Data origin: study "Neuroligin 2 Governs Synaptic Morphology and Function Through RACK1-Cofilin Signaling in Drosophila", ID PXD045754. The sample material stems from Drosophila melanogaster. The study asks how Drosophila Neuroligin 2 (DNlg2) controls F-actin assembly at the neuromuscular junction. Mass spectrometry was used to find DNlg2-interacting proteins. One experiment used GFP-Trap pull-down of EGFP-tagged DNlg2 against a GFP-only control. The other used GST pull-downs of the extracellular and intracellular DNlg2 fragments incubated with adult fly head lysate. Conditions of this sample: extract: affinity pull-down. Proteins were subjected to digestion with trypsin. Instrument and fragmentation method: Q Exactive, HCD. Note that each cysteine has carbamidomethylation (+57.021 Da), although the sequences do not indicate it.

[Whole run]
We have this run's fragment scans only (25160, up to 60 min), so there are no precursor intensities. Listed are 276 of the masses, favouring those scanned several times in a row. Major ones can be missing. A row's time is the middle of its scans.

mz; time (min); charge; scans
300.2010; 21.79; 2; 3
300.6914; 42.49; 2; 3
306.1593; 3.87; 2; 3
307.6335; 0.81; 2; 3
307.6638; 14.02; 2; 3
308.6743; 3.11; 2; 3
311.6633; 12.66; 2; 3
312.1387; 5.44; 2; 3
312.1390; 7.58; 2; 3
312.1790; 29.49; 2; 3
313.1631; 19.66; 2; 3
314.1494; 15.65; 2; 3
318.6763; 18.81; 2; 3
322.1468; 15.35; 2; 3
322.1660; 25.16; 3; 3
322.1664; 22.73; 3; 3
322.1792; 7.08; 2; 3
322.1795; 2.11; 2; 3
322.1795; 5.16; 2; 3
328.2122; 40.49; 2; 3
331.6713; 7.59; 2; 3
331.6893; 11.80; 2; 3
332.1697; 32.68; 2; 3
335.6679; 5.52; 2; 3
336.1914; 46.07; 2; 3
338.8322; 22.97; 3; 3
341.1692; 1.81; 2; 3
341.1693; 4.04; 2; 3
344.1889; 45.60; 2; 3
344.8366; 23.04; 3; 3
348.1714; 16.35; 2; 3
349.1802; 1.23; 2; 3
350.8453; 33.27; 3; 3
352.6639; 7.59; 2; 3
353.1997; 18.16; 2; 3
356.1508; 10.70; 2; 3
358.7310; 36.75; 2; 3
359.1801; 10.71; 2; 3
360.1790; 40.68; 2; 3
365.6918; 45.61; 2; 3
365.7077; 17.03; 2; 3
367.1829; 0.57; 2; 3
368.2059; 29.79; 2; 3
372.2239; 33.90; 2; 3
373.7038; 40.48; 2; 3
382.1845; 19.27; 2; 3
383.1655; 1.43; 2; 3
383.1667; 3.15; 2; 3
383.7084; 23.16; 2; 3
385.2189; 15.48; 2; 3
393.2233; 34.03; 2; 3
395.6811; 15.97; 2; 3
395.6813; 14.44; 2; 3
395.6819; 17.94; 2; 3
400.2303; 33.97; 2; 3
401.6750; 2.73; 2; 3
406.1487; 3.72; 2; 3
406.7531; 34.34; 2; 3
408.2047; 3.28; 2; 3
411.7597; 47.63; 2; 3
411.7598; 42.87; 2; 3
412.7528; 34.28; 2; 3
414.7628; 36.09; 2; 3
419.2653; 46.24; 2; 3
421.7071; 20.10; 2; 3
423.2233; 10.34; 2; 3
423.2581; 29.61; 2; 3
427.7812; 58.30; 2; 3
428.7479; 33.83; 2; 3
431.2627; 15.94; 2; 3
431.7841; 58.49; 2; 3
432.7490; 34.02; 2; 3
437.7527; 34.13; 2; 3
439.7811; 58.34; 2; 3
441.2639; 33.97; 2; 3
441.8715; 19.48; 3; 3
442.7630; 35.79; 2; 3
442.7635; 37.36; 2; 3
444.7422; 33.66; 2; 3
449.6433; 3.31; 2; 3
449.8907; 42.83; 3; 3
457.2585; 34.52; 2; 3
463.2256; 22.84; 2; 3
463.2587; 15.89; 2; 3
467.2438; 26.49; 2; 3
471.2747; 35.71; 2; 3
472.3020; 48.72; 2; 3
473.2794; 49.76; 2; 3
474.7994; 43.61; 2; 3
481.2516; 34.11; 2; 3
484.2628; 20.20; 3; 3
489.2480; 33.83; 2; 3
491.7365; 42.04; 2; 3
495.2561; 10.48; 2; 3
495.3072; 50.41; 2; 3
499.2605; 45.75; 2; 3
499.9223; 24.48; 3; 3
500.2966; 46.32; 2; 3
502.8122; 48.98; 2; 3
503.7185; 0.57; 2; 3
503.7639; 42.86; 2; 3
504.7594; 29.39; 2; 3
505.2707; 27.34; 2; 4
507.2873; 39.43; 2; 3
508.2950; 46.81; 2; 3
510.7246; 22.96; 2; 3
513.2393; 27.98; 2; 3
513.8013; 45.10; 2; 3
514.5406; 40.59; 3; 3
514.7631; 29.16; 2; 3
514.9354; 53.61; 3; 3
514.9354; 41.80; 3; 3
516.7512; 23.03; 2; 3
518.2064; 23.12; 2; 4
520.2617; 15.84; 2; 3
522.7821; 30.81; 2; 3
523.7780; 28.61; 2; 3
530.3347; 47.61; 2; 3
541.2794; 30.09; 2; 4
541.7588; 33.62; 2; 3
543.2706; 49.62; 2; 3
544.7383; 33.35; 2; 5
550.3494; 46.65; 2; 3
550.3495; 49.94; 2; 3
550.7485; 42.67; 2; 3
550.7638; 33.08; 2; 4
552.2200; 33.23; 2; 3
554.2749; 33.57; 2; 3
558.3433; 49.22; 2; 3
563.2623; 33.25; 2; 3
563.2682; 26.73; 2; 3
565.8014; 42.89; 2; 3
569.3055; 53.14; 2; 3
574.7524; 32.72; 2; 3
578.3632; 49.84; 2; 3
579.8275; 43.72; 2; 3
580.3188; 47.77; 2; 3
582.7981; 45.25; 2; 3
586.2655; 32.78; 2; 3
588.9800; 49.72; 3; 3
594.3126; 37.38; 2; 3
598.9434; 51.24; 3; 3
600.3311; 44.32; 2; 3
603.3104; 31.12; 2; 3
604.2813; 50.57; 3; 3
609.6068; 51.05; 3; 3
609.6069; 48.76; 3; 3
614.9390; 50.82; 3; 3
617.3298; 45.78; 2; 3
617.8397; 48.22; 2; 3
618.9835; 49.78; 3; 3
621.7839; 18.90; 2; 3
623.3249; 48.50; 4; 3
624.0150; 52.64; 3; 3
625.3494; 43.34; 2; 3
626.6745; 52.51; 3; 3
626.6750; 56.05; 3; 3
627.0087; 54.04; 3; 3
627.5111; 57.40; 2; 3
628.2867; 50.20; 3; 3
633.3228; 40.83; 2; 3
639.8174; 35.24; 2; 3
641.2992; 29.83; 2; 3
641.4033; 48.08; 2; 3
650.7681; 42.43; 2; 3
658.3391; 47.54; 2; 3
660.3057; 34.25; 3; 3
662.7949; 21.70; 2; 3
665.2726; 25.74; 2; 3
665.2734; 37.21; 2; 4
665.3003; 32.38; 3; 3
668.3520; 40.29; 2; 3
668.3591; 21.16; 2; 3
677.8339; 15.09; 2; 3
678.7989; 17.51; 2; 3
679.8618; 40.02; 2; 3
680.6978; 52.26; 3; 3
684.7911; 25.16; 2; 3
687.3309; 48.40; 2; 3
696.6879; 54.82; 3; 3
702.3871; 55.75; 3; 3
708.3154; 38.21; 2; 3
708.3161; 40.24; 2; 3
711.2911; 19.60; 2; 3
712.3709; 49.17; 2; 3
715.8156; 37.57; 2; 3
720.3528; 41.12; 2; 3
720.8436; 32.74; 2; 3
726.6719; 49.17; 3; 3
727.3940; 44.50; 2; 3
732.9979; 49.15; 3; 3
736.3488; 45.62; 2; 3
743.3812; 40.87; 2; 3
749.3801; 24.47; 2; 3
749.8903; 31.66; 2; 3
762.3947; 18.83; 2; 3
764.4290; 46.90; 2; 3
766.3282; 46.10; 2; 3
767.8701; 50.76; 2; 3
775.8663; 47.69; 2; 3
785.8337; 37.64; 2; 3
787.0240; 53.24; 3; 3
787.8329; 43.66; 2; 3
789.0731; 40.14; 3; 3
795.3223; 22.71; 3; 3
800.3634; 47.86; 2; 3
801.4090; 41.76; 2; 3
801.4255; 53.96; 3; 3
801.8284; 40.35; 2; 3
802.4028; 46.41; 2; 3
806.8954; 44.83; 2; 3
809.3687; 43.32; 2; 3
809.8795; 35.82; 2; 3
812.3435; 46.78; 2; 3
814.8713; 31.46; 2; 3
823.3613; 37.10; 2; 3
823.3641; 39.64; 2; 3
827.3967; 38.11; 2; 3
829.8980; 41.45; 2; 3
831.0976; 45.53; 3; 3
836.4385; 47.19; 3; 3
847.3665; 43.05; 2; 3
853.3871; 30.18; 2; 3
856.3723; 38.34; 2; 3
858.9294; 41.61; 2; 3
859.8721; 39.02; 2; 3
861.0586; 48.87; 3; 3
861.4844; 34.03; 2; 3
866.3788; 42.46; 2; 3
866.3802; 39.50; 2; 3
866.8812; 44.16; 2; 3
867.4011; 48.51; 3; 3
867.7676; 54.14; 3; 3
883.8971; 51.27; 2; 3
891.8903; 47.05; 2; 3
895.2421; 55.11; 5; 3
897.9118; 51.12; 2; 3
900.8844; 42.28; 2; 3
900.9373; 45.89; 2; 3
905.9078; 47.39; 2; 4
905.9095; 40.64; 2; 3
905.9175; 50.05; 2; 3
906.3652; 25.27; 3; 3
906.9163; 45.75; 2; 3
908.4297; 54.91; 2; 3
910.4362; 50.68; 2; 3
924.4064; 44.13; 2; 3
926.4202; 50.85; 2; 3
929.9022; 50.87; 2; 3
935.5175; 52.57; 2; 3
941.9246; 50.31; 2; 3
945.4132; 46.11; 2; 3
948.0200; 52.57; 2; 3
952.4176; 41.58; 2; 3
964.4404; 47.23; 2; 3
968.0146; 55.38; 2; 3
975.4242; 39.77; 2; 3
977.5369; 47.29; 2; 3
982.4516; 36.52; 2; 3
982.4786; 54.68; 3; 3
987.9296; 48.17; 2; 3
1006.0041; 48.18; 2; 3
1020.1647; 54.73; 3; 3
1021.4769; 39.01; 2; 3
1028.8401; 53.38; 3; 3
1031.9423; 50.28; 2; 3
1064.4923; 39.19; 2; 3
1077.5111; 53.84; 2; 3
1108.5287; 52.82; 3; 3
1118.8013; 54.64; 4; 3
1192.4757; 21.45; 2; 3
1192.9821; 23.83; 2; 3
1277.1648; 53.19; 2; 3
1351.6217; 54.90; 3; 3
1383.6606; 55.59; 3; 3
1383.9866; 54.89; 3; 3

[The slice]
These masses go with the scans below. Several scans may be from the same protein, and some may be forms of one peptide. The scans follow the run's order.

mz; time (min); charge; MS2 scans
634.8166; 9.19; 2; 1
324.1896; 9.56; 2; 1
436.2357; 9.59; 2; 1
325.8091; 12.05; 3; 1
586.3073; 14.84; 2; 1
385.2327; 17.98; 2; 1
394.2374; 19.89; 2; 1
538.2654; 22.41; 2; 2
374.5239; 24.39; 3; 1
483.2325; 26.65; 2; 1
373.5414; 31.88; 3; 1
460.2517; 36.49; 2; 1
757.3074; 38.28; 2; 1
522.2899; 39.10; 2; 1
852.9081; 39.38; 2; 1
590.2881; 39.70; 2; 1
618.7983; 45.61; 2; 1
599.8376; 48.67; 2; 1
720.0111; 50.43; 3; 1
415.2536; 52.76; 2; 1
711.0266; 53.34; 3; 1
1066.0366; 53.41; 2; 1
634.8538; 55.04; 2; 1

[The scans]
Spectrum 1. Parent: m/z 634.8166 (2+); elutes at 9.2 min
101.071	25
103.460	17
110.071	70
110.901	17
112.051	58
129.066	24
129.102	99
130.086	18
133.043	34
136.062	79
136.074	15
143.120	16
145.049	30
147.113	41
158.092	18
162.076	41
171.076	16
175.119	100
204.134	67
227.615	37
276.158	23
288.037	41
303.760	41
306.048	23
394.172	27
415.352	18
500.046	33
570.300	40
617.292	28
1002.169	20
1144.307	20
Assigned peaks: no ion series assigned
Possible peptides: none found

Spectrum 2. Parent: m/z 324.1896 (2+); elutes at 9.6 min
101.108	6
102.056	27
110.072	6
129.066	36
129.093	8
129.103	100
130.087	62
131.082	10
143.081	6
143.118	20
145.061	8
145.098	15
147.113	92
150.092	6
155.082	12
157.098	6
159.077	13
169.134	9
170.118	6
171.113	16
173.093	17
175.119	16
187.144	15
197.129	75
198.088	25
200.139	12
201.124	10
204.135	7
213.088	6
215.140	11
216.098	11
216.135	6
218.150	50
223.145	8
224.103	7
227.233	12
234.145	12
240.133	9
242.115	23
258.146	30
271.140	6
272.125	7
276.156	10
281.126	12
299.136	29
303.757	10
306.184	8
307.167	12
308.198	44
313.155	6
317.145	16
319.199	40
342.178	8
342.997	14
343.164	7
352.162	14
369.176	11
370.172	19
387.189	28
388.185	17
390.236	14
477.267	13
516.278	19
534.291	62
Assigned peaks: 147.113 y1+; 218.150 y2+; 319.199 y3+; 390.236 y4+; 477.267 y5+; 534.291 y6+; 171.113 b2+; 258.146 b3+; 129.103 y1-H2O+; 130.087 y1-NH3+; 200.139 y2-H2O+; 201.124 y2-NH3+; 516.278 y6-H2O+; 240.133 b3-H2O+; 143.118 a2+; 198.088 int. GSA-H2O; 216.098 int. GSA; 317.145 int. GSAT; 101.108 K immonium
Possible peptides:
  LGSATAK | 0.95

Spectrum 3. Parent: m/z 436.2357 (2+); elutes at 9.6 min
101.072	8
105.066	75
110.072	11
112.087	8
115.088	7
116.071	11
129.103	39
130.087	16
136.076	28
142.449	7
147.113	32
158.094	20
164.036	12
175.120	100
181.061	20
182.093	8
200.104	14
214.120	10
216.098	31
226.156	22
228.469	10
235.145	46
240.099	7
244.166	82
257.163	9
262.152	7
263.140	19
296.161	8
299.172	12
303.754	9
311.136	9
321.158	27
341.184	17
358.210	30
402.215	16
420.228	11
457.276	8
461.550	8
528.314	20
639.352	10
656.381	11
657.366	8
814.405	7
Assigned peaks: 147.113 y1+; 244.166 y2+; 358.210 y3+; 457.276 y4+; 528.314 y5+; 656.381 y6+; 216.098 b2+; 129.103 y1-H2O+; 130.087 y1-NH3+; 226.156 y2-H2O+; 341.184 y3-NH3+; 639.352 y6-NH3+; 299.172 int. QAV; 101.072 Q immonium
Possible peptides:
  SQQAVNPK | 0.99

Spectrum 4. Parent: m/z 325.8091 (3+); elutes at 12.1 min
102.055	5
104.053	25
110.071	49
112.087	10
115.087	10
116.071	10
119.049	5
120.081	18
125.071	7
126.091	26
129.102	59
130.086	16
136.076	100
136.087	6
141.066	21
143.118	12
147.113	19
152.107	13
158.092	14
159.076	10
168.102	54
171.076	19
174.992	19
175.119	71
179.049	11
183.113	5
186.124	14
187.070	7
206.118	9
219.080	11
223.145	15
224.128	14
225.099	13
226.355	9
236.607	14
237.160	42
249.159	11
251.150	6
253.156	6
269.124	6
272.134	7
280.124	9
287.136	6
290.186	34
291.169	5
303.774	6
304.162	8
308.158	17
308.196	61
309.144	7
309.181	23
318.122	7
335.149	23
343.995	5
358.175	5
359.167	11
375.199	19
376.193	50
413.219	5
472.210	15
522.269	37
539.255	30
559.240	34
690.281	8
Assigned peaks: 175.119 y1+; 335.149 y2+; 472.210 y3+; 236.607 y3++; 559.240 y4+; 280.124 y4++; 690.281 y5+; 158.092 y1-NH3+; 318.122 y2-NH3+; 143.118 a2+; 104.053 M immonium; 110.071 H immonium; 112.087 R-NH3 immonium
Possible peptides:
  VADMSHCR | 0.99

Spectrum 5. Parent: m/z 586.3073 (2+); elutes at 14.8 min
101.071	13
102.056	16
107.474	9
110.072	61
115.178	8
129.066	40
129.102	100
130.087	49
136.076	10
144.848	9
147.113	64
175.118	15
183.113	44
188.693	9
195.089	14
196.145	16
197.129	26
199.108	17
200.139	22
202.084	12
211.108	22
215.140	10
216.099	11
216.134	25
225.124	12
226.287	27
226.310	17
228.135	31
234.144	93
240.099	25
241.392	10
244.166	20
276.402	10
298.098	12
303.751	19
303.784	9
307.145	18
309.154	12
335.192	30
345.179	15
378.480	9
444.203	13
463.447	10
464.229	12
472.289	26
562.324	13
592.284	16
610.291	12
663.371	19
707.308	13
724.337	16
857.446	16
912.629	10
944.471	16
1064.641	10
Assigned peaks: 147.113 y1+; 234.144 y2+; 335.192 y3+; 562.324 y5+; 663.371 y6+; 857.446 y8+; 944.471 y9+; 228.135 b2+; 610.291 b6+; 724.337 b7+; 129.102 y1-H2O+; 130.087 y1-NH3+; 216.134 y2-H2O+; 464.229 y9-NH3++; 211.108 b2-NH3+; 592.284 b6-H2O+; 707.308 b7-NH3+; 200.139 a2+; 195.089 int. GH; 197.129 int. LT-H2O; 202.084 int. NS; 215.140 int. LT; 216.099 int. TN; 110.072 H immonium
Possible peptides:
  LNSGHTNLTSK | 0.99

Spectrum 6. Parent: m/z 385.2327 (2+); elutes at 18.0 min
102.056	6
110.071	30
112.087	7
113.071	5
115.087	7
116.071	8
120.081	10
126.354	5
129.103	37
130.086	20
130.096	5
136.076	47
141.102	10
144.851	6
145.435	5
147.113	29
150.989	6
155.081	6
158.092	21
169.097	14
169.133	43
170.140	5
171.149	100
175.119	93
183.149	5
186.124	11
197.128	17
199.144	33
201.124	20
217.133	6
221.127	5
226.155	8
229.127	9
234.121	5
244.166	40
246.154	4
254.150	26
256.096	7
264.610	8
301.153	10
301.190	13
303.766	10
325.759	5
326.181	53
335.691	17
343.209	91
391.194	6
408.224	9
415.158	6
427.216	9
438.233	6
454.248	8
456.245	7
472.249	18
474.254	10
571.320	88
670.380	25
Assigned peaks: 175.119 y1+; 246.154 y2+; 343.209 y3+; 472.249 y4+; 571.320 y5+; 199.144 b2+; 158.092 y1-NH3+; 229.127 y2-NH3+; 326.181 y3-NH3+; 171.149 a2+; 141.102 int. PA-CO; 169.097 int. PA; 102.056 E immonium; 112.087 R-NH3 immonium
Possible peptides:
  VVVEPAR | 0.99

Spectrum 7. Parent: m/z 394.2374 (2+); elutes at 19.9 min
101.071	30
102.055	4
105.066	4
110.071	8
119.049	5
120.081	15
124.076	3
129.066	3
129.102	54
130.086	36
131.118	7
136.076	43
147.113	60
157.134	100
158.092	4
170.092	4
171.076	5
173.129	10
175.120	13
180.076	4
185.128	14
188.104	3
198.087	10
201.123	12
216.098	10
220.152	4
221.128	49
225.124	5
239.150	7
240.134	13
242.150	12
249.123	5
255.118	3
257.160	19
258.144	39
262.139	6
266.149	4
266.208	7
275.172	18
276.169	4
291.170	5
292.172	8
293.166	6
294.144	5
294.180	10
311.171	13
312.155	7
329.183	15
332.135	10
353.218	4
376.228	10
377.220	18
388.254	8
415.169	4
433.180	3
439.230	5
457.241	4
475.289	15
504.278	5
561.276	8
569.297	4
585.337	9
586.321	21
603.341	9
Assigned peaks: 147.113 y1+; 275.172 y2+; 388.254 y3+; 475.289 y4+; 603.341 y5+; 185.128 b2+; 129.102 y1-H2O+; 130.086 y1-NH3+; 257.160 y2-H2O+; 258.144 y2-NH3+; 585.337 y5-H2O+; 586.321 y5-NH3+; 157.134 a2+; 311.171 int. LQS-H2O; 329.183 int. LQS; 457.241 int. QSLQ; 101.071 Q immonium
Possible peptides:
  ALQSLQK | 0.98

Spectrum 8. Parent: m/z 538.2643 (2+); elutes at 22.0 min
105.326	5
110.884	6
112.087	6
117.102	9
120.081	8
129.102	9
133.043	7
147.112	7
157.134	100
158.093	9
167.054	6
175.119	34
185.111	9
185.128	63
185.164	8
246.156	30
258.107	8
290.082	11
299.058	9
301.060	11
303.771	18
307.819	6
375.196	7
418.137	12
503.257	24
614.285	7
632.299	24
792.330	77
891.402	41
Assigned peaks: 175.119 y1+; 246.156 y2+; 375.196 y3+; 503.257 y4+; 632.299 y5+; 792.330 y6+; 891.402 y7+; 185.128 b2+; 158.093 y1-NH3+; 614.285 y5-H2O+; 157.134 a2+; 258.107 int. EQ; 290.082 int. CE; 418.137 int. CEQ; 112.087 R-NH3 immonium; 133.043 C(cam) immonium
Possible peptides:
  ALVCEQEAR | 0.99

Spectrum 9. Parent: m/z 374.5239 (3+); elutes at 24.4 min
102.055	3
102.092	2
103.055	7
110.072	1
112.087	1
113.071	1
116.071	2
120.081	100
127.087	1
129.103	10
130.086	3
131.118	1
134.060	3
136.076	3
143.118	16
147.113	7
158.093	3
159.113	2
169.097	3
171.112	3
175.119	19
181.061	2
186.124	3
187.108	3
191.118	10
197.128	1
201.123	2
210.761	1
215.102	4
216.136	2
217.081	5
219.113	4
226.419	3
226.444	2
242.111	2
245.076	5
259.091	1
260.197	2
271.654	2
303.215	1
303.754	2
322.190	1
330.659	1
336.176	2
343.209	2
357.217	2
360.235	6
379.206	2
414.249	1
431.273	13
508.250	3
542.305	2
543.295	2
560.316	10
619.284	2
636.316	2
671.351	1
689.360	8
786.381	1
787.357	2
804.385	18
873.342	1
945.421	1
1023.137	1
Assigned peaks: 175.119 y1+; 303.215 y2+; 360.235 y3+; 431.273 y4+; 560.316 y5+; 689.360 y6+; 804.385 y7+; 219.113 b2+; 158.093 y1-NH3+; 343.209 y3-NH3+; 414.249 y4-NH3+; 542.305 y5-H2O+; 271.654 y5-H2O++; 671.351 y6-H2O+; 336.176 y6-H2O++; 786.381 y7-H2O+; 787.357 y7-NH3+; 191.118 a2+; 143.118 int. AV-CO; 171.112 int. AV; 186.124 int. GK; 187.108 int. VD-CO; 215.102 int. VD; 217.081 int. DE-CO; 245.076 int. DE; 259.091 int. EE; 102.055 E immonium; 112.087 R-NH3 immonium; 120.081 F immonium
Possible peptides:
  FAVDEEAGKR | 0.99

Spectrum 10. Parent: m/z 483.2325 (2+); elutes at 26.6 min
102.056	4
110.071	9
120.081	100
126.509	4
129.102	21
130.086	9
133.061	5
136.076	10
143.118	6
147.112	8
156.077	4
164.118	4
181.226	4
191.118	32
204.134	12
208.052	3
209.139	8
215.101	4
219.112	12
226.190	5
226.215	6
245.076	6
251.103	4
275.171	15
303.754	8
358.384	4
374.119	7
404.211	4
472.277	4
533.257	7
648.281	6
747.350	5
Relative to scan 9, this peptide measures about 156.10 Da lighter. Recurring here: scan 9's b2+. Shifted by that mass: scan 9's y2+ to 147.112 (y1+ here), y3+ to 204.134 (y2+ here), y4+ to 275.171 (y3+ here), y5+ to 404.211 (y4+ here), y6+ to 533.257 (y5+ here).
Assigned peaks: 147.112 y1+; 204.134 y2+; 275.171 y3+; 404.211 y4+; 533.257 y5+; 648.281 y6+; 747.350 y7+; 219.112 b2+; 129.102 y1-H2O+; 130.086 y1-NH3+; 191.118 a2+; 215.101 int. VD; 245.076 int. DE; 374.119 int. DEE; 102.056 E immonium; 120.081 F immonium
Possible peptides:
  FAVDEEAGK | 0.99

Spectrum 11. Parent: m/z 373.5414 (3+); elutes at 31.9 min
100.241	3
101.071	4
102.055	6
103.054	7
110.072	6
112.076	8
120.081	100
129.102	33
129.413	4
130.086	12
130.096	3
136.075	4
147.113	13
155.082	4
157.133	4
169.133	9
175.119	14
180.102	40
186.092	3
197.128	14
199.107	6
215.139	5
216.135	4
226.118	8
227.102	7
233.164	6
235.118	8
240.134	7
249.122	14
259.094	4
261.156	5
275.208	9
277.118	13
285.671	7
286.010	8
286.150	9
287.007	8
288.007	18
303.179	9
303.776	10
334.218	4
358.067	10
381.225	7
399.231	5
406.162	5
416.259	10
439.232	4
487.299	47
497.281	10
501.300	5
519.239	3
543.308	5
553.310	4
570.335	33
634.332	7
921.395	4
Assigned peaks: 147.113 y1+; 275.208 y2+; 501.300 y4+; 277.118 b2+; 406.162 b3+; 519.239 b4+; 129.102 y1-H2O+; 130.086 y1-NH3+; 249.122 a2+; 102.055 E immonium; 120.081 F immonium
Possible peptides:
  FEELVPEKK | 0.90

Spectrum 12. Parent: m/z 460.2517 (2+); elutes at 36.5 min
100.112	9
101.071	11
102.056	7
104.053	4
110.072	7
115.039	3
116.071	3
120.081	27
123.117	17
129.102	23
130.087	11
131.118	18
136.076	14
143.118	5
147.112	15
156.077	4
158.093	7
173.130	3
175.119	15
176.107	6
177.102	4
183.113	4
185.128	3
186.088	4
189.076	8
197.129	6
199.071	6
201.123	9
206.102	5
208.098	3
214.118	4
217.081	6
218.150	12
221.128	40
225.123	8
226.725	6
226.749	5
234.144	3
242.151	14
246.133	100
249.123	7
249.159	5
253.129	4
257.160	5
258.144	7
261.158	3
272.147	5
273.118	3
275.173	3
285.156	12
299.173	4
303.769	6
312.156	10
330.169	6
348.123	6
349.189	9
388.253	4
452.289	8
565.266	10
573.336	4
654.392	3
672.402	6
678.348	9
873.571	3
Assigned peaks: 147.112 y1+; 218.150 y2+; 349.189 y3+; 565.266 y5+; 678.348 y6+; 242.151 b2+; 129.102 y1-H2O+; 130.087 y1-NH3+; 201.123 y2-NH3+; 225.123 b2-NH3+; 101.071 Q immonium; 102.056 E immonium; 104.053 M immonium
Possible peptides:
  LQLSEMAK | 0.99

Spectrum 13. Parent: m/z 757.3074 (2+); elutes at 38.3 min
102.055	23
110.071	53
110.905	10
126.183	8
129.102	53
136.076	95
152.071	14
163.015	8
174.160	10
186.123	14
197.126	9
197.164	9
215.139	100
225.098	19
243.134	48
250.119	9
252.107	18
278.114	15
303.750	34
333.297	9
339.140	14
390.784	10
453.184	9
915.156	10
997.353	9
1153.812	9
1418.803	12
Assigned peaks: no ion series assigned
Possible peptides: not identified

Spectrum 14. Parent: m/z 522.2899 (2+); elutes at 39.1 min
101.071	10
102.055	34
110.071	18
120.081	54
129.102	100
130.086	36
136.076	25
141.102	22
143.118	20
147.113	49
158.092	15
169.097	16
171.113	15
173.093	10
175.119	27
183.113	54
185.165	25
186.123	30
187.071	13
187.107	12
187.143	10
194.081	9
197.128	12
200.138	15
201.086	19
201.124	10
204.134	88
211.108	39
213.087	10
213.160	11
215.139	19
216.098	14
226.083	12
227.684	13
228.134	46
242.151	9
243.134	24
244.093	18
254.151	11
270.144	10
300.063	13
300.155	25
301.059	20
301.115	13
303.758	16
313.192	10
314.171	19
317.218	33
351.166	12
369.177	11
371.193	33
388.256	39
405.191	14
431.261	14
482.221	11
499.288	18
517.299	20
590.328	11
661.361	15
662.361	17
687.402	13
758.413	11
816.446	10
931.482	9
Assigned peaks: 147.113 y1+; 204.134 y2+; 317.218 y3+; 388.256 y4+; 517.299 y5+; 687.402 y7+; 816.446 y8+; 228.134 b2+; 129.102 y1-H2O+; 130.086 y1-NH3+; 186.123 y2-H2O+; 187.107 y2-NH3+; 499.288 y5-H2O+; 211.108 b2-NH3+; 200.138 a2+; 242.151 int. ALG; 300.155 int. EGL; 301.115 int. NEG; 314.171 int. LEA; 371.193 int. GLEA; 102.055 E immonium
Possible peptides:
  LNEGLEALGK | 0.99

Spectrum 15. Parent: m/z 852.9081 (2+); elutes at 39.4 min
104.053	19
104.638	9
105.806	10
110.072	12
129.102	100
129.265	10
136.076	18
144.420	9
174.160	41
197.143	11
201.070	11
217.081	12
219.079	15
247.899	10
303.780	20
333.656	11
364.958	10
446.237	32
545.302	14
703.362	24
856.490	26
Assigned peaks: 446.237 y5+; 545.302 y6+; 856.490 y9+; 219.079 b2+; 129.102 y1-H2O+; 201.070 b2-H2O+; 104.053 M immonium
Possible peptides:
  MSESLDADPTLVGGGQK | 0.90

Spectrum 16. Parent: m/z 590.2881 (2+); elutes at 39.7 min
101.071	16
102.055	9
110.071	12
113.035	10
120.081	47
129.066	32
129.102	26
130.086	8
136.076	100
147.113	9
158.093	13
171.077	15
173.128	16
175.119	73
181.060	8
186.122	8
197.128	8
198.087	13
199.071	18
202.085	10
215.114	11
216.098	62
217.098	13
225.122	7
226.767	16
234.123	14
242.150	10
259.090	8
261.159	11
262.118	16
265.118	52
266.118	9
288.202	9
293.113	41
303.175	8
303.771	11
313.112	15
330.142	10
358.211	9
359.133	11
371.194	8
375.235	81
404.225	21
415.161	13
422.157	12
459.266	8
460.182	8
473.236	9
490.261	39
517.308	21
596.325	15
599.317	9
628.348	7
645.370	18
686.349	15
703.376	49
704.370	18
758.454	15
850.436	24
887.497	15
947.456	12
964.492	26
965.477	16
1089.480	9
Assigned peaks: 175.119 y1+; 288.202 y2+; 375.235 y3+; 490.261 y4+; 703.376 y6+; 850.436 y7+; 964.492 y8+; 216.098 b2+; 330.142 b3+; 158.093 y1-NH3+; 358.211 y3-NH3+; 473.236 y4-NH3+; 686.349 y6-NH3+; 947.456 y8-NH3+; 198.087 b2-H2O+; 199.071 b2-NH3+; 313.112 b3-NH3+; 460.182 b4-NH3+; 234.123 int. NF-CO; 262.118 int. NF; 120.081 F immonium
Possible peptides:
  TNNFNVDSLR | 0.90
Likely also present: YEELQITAGR, charge 2, m/z 590.30; its peaks: 293.113 b2+; 303.175 y3+; 404.225 y4+; 422.157 b3+; 517.308 y5+; 645.370 y6+; 758.454 y7+; 887.497 y8+

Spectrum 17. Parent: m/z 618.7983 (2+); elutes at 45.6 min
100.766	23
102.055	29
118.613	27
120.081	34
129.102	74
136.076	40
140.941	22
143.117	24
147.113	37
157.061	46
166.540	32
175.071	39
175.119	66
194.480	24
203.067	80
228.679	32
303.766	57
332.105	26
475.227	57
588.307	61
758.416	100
Assigned peaks: 175.119 y1+; 475.227 y4+; 588.307 y5+; 758.416 y7+; 203.067 b2+; 332.105 b3+; 175.071 a2+; 102.055 E immonium; 120.081 F immonium
Possible peptides:
  SDEFGLIGNER | 0.99

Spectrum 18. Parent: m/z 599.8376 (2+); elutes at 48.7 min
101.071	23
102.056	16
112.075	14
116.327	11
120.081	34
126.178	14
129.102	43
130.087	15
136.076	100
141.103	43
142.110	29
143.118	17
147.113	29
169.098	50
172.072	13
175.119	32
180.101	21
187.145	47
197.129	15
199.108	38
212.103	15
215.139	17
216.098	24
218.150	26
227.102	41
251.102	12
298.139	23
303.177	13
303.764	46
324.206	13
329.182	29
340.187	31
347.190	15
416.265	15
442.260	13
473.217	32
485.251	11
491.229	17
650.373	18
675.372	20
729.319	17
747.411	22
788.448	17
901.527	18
Assigned peaks: 147.113 y1+; 218.150 y2+; 347.190 y3+; 675.372 y6+; 788.448 y7+; 901.527 y8+; 169.098 b2+; 298.139 b3+; 129.102 y1-H2O+; 130.087 y1-NH3+; 329.182 y3-H2O+; 442.260 y4-H2O+; 141.103 a2+; 340.187 int. PEL; 101.071 Q immonium; 102.056 E immonium
Possible peptides:
  APELLSQIEAK | 0.99

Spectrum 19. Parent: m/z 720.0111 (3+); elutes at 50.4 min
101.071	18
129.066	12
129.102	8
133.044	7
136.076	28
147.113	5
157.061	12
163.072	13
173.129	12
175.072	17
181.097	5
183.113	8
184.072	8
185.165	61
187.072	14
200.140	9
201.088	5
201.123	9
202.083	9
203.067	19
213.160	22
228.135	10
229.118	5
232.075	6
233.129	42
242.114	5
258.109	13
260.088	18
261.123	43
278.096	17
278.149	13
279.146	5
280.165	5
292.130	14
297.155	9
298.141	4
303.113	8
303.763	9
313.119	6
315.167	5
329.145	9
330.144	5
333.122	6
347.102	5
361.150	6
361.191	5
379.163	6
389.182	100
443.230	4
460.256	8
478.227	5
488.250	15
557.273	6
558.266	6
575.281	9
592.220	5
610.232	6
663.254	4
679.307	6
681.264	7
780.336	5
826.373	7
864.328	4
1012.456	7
Assigned peaks: no ion series assigned
Possible peptides: unknown

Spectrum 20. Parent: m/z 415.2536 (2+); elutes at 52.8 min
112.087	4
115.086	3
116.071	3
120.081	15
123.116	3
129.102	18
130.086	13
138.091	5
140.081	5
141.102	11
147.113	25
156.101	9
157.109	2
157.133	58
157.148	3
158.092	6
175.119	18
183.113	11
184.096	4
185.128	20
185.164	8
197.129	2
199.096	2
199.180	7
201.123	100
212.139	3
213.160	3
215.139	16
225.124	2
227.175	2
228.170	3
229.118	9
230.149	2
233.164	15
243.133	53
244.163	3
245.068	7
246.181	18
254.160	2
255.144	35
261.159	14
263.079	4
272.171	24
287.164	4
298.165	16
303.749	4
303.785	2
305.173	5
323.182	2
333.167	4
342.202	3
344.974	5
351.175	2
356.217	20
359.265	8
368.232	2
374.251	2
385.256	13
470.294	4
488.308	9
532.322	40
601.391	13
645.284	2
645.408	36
Assigned peaks: 147.113 y1+; 246.181 y2+; 359.265 y3+; 488.308 y4+; 601.391 y5+; 229.118 b2+; 342.202 b3+; 129.102 y1-H2O+; 130.086 y1-NH3+; 228.170 y2-H2O+; 470.294 y4-H2O+; 201.123 a2+; 356.217 int. LLE
Possible peptides:
  DLLELVK | 0.85

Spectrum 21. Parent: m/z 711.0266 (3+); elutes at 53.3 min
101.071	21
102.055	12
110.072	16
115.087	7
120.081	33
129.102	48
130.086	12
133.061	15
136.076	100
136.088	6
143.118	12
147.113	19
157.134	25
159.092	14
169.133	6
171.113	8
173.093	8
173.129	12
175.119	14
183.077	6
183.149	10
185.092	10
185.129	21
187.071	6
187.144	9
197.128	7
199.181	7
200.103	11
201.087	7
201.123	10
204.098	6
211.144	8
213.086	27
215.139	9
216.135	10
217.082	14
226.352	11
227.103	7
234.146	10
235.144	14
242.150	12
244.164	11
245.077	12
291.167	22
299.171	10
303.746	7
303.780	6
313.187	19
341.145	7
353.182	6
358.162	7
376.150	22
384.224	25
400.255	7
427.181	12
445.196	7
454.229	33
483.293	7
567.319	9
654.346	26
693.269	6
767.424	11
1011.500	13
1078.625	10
Assigned peaks: 147.113 y1+; 234.146 y2+; 291.167 y3+; 454.229 y4+; 567.319 y5+; 654.346 y6+; 767.424 y7+; 1011.500 y9+; 185.129 b2+; 313.187 b3+; 384.224 b4+; 483.293 b5+; 129.102 y1-H2O+; 130.086 y1-NH3+; 216.135 y2-H2O+; 157.134 a2+; 299.171 int. QAV; 358.162 int. DEL; 376.150 int. YPD; 445.196 int. DELS; 101.071 Q immonium; 102.055 E immonium; 136.076 Y immonium
Possible peptides:
  ALQAVYPDYVDELSLYGSK | 0.99

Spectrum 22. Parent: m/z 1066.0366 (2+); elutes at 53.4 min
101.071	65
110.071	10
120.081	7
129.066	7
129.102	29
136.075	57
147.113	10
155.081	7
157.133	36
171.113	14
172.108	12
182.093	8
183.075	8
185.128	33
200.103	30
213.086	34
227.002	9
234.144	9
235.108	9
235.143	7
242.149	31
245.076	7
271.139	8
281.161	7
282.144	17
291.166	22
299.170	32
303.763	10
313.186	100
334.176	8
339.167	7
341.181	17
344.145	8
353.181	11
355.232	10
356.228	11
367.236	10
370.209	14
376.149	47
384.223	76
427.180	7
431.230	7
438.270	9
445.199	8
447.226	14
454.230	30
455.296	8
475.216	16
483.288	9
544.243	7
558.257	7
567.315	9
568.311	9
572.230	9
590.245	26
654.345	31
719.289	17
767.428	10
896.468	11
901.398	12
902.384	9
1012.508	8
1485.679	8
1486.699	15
Same neutral mass as scan 21, in a different charge state and at about the same time. Shared peaks include that scan's b5+, y1+, y2+, y3+, y4+, y5+, y6+ and y7+.
Assigned peaks: 147.113 y1+; 234.144 y2+; 291.166 y3+; 454.230 y4+; 567.315 y5+; 654.345 y6+; 767.428 y7+; 896.468 y8+; 185.128 b2+; 313.186 b3+; 384.223 b4+; 483.288 b5+; 129.102 y1-H2O+; 157.133 a2+; 356.228 a4+; 455.296 a5+; 299.170 int. QAV; 334.176 int. AVY; 344.145 int. VDE; 376.149 int. YPD; 431.230 int. AVYP; 475.216 int. VYPD; 590.245 int. PDYVD; 719.289 int. PDYVDE; 101.071 Q immonium; 136.075 Y immonium
Possible peptides:
  ALQAVYPDYVDELSLYGSK | 0.99

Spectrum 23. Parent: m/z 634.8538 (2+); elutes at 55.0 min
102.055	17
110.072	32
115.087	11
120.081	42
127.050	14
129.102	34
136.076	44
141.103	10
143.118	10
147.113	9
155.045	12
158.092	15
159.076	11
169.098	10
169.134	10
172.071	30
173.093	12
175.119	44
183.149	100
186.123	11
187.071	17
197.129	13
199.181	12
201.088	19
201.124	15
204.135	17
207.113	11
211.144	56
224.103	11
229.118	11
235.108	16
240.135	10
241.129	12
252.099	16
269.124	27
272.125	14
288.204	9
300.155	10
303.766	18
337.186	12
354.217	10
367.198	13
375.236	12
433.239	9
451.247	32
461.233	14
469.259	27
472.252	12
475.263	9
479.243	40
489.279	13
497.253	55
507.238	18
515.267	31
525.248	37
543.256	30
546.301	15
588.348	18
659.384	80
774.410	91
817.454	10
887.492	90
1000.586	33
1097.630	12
Assigned peaks: 175.119 y1+; 288.204 y2+; 375.236 y3+; 489.279 y4+; 588.348 y5+; 659.384 y6+; 774.410 y7+; 887.492 y8+; 1000.586 y9+; 1097.630 y10+; 172.071 b2+; 269.124 b3+; 158.092 y1-NH3+; 472.252 y4-NH3+; 155.045 b2-NH3+; 252.099 b3-NH3+; 241.129 a3+; 300.155 int. LDA
Possible peptides:
  GNPLLDAVNSLR | 0.99

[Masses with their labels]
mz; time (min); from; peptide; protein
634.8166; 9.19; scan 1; unlabelled; -
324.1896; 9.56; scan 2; LGSATAK; Tm1
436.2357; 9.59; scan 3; SQQAVNPK; FeCh
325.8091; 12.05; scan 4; VADMSHCR; me31B
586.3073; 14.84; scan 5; LNSGHTNLTSK; me31B
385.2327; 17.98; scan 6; VVVEPAR; B52
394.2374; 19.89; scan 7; ALQSLQK; LD34147p (Q7K3E2)
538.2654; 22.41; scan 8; ALVCEQEAR; Tm1
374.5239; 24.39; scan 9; FAVDEEAGKR; Glys
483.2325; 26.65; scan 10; FAVDEEAGK; Glys
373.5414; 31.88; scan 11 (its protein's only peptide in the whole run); FEELVPEKK; LD43819p (Q9V9Q4) (rests on one peptide)
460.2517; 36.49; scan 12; LQLSEMAK; Cbp53E
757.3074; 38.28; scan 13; unlabelled; -
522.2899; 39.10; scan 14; LNEGLEALGK; LD34147p (Q7K3E2)
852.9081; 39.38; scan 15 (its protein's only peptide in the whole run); MSESLDADPTLVGGGQK; Rab3 (rests on one peptide)
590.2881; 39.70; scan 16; TNNFNVDSLR; Glys
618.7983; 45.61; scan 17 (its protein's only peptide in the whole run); SDEFGLIGNER; RH02475p (Q9W2L6) (rests on one peptide)
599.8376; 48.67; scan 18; APELLSQIEAK; LD34147p (Q7K3E2)
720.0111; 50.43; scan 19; unlabelled; -
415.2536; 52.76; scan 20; DLLELVK; Cbp53E
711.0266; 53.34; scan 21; ALQAVYPDYVDELSLYGSK; Glys
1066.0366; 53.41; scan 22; ALQAVYPDYVDELSLYGSK; Glys
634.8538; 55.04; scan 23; GNPLLDAVNSLR; Glys

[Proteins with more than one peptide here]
- Scans 2 and 8: 2 peptides of Tropomyosin-1, isoforms 33/34 (Tm1, P49455). These scans cover residues 22-30 and 106-112 of its 518 residues.
- Scans 4 and 5: 2 peptides of ATP-dependent RNA helicase me31b (me31B, P23128). These scans cover residues 6-16 and 195-202 of its 459 residues.
- Scans 7, 14 and 18: 3 peptides of LD34147p (Dmel\CG5080, Q7K3E2). These scans cover residues 69-75, 204-214 and 340-349 of its 554 residues.
- Scans 9, 10, 16, 21, 22 and 23: 5 peptides of Glycogen [starch] synthase (Glys, Q9VFC8). These scans cover residues 107-118, 258-267, 403-412 and 643-661 of its 709 residues.
- Scans 12 and 20: 2 peptides of Calbindin-32 (Cbp53E, P41044). These scans cover residues 197-204 and 255-261 of its 310 residues.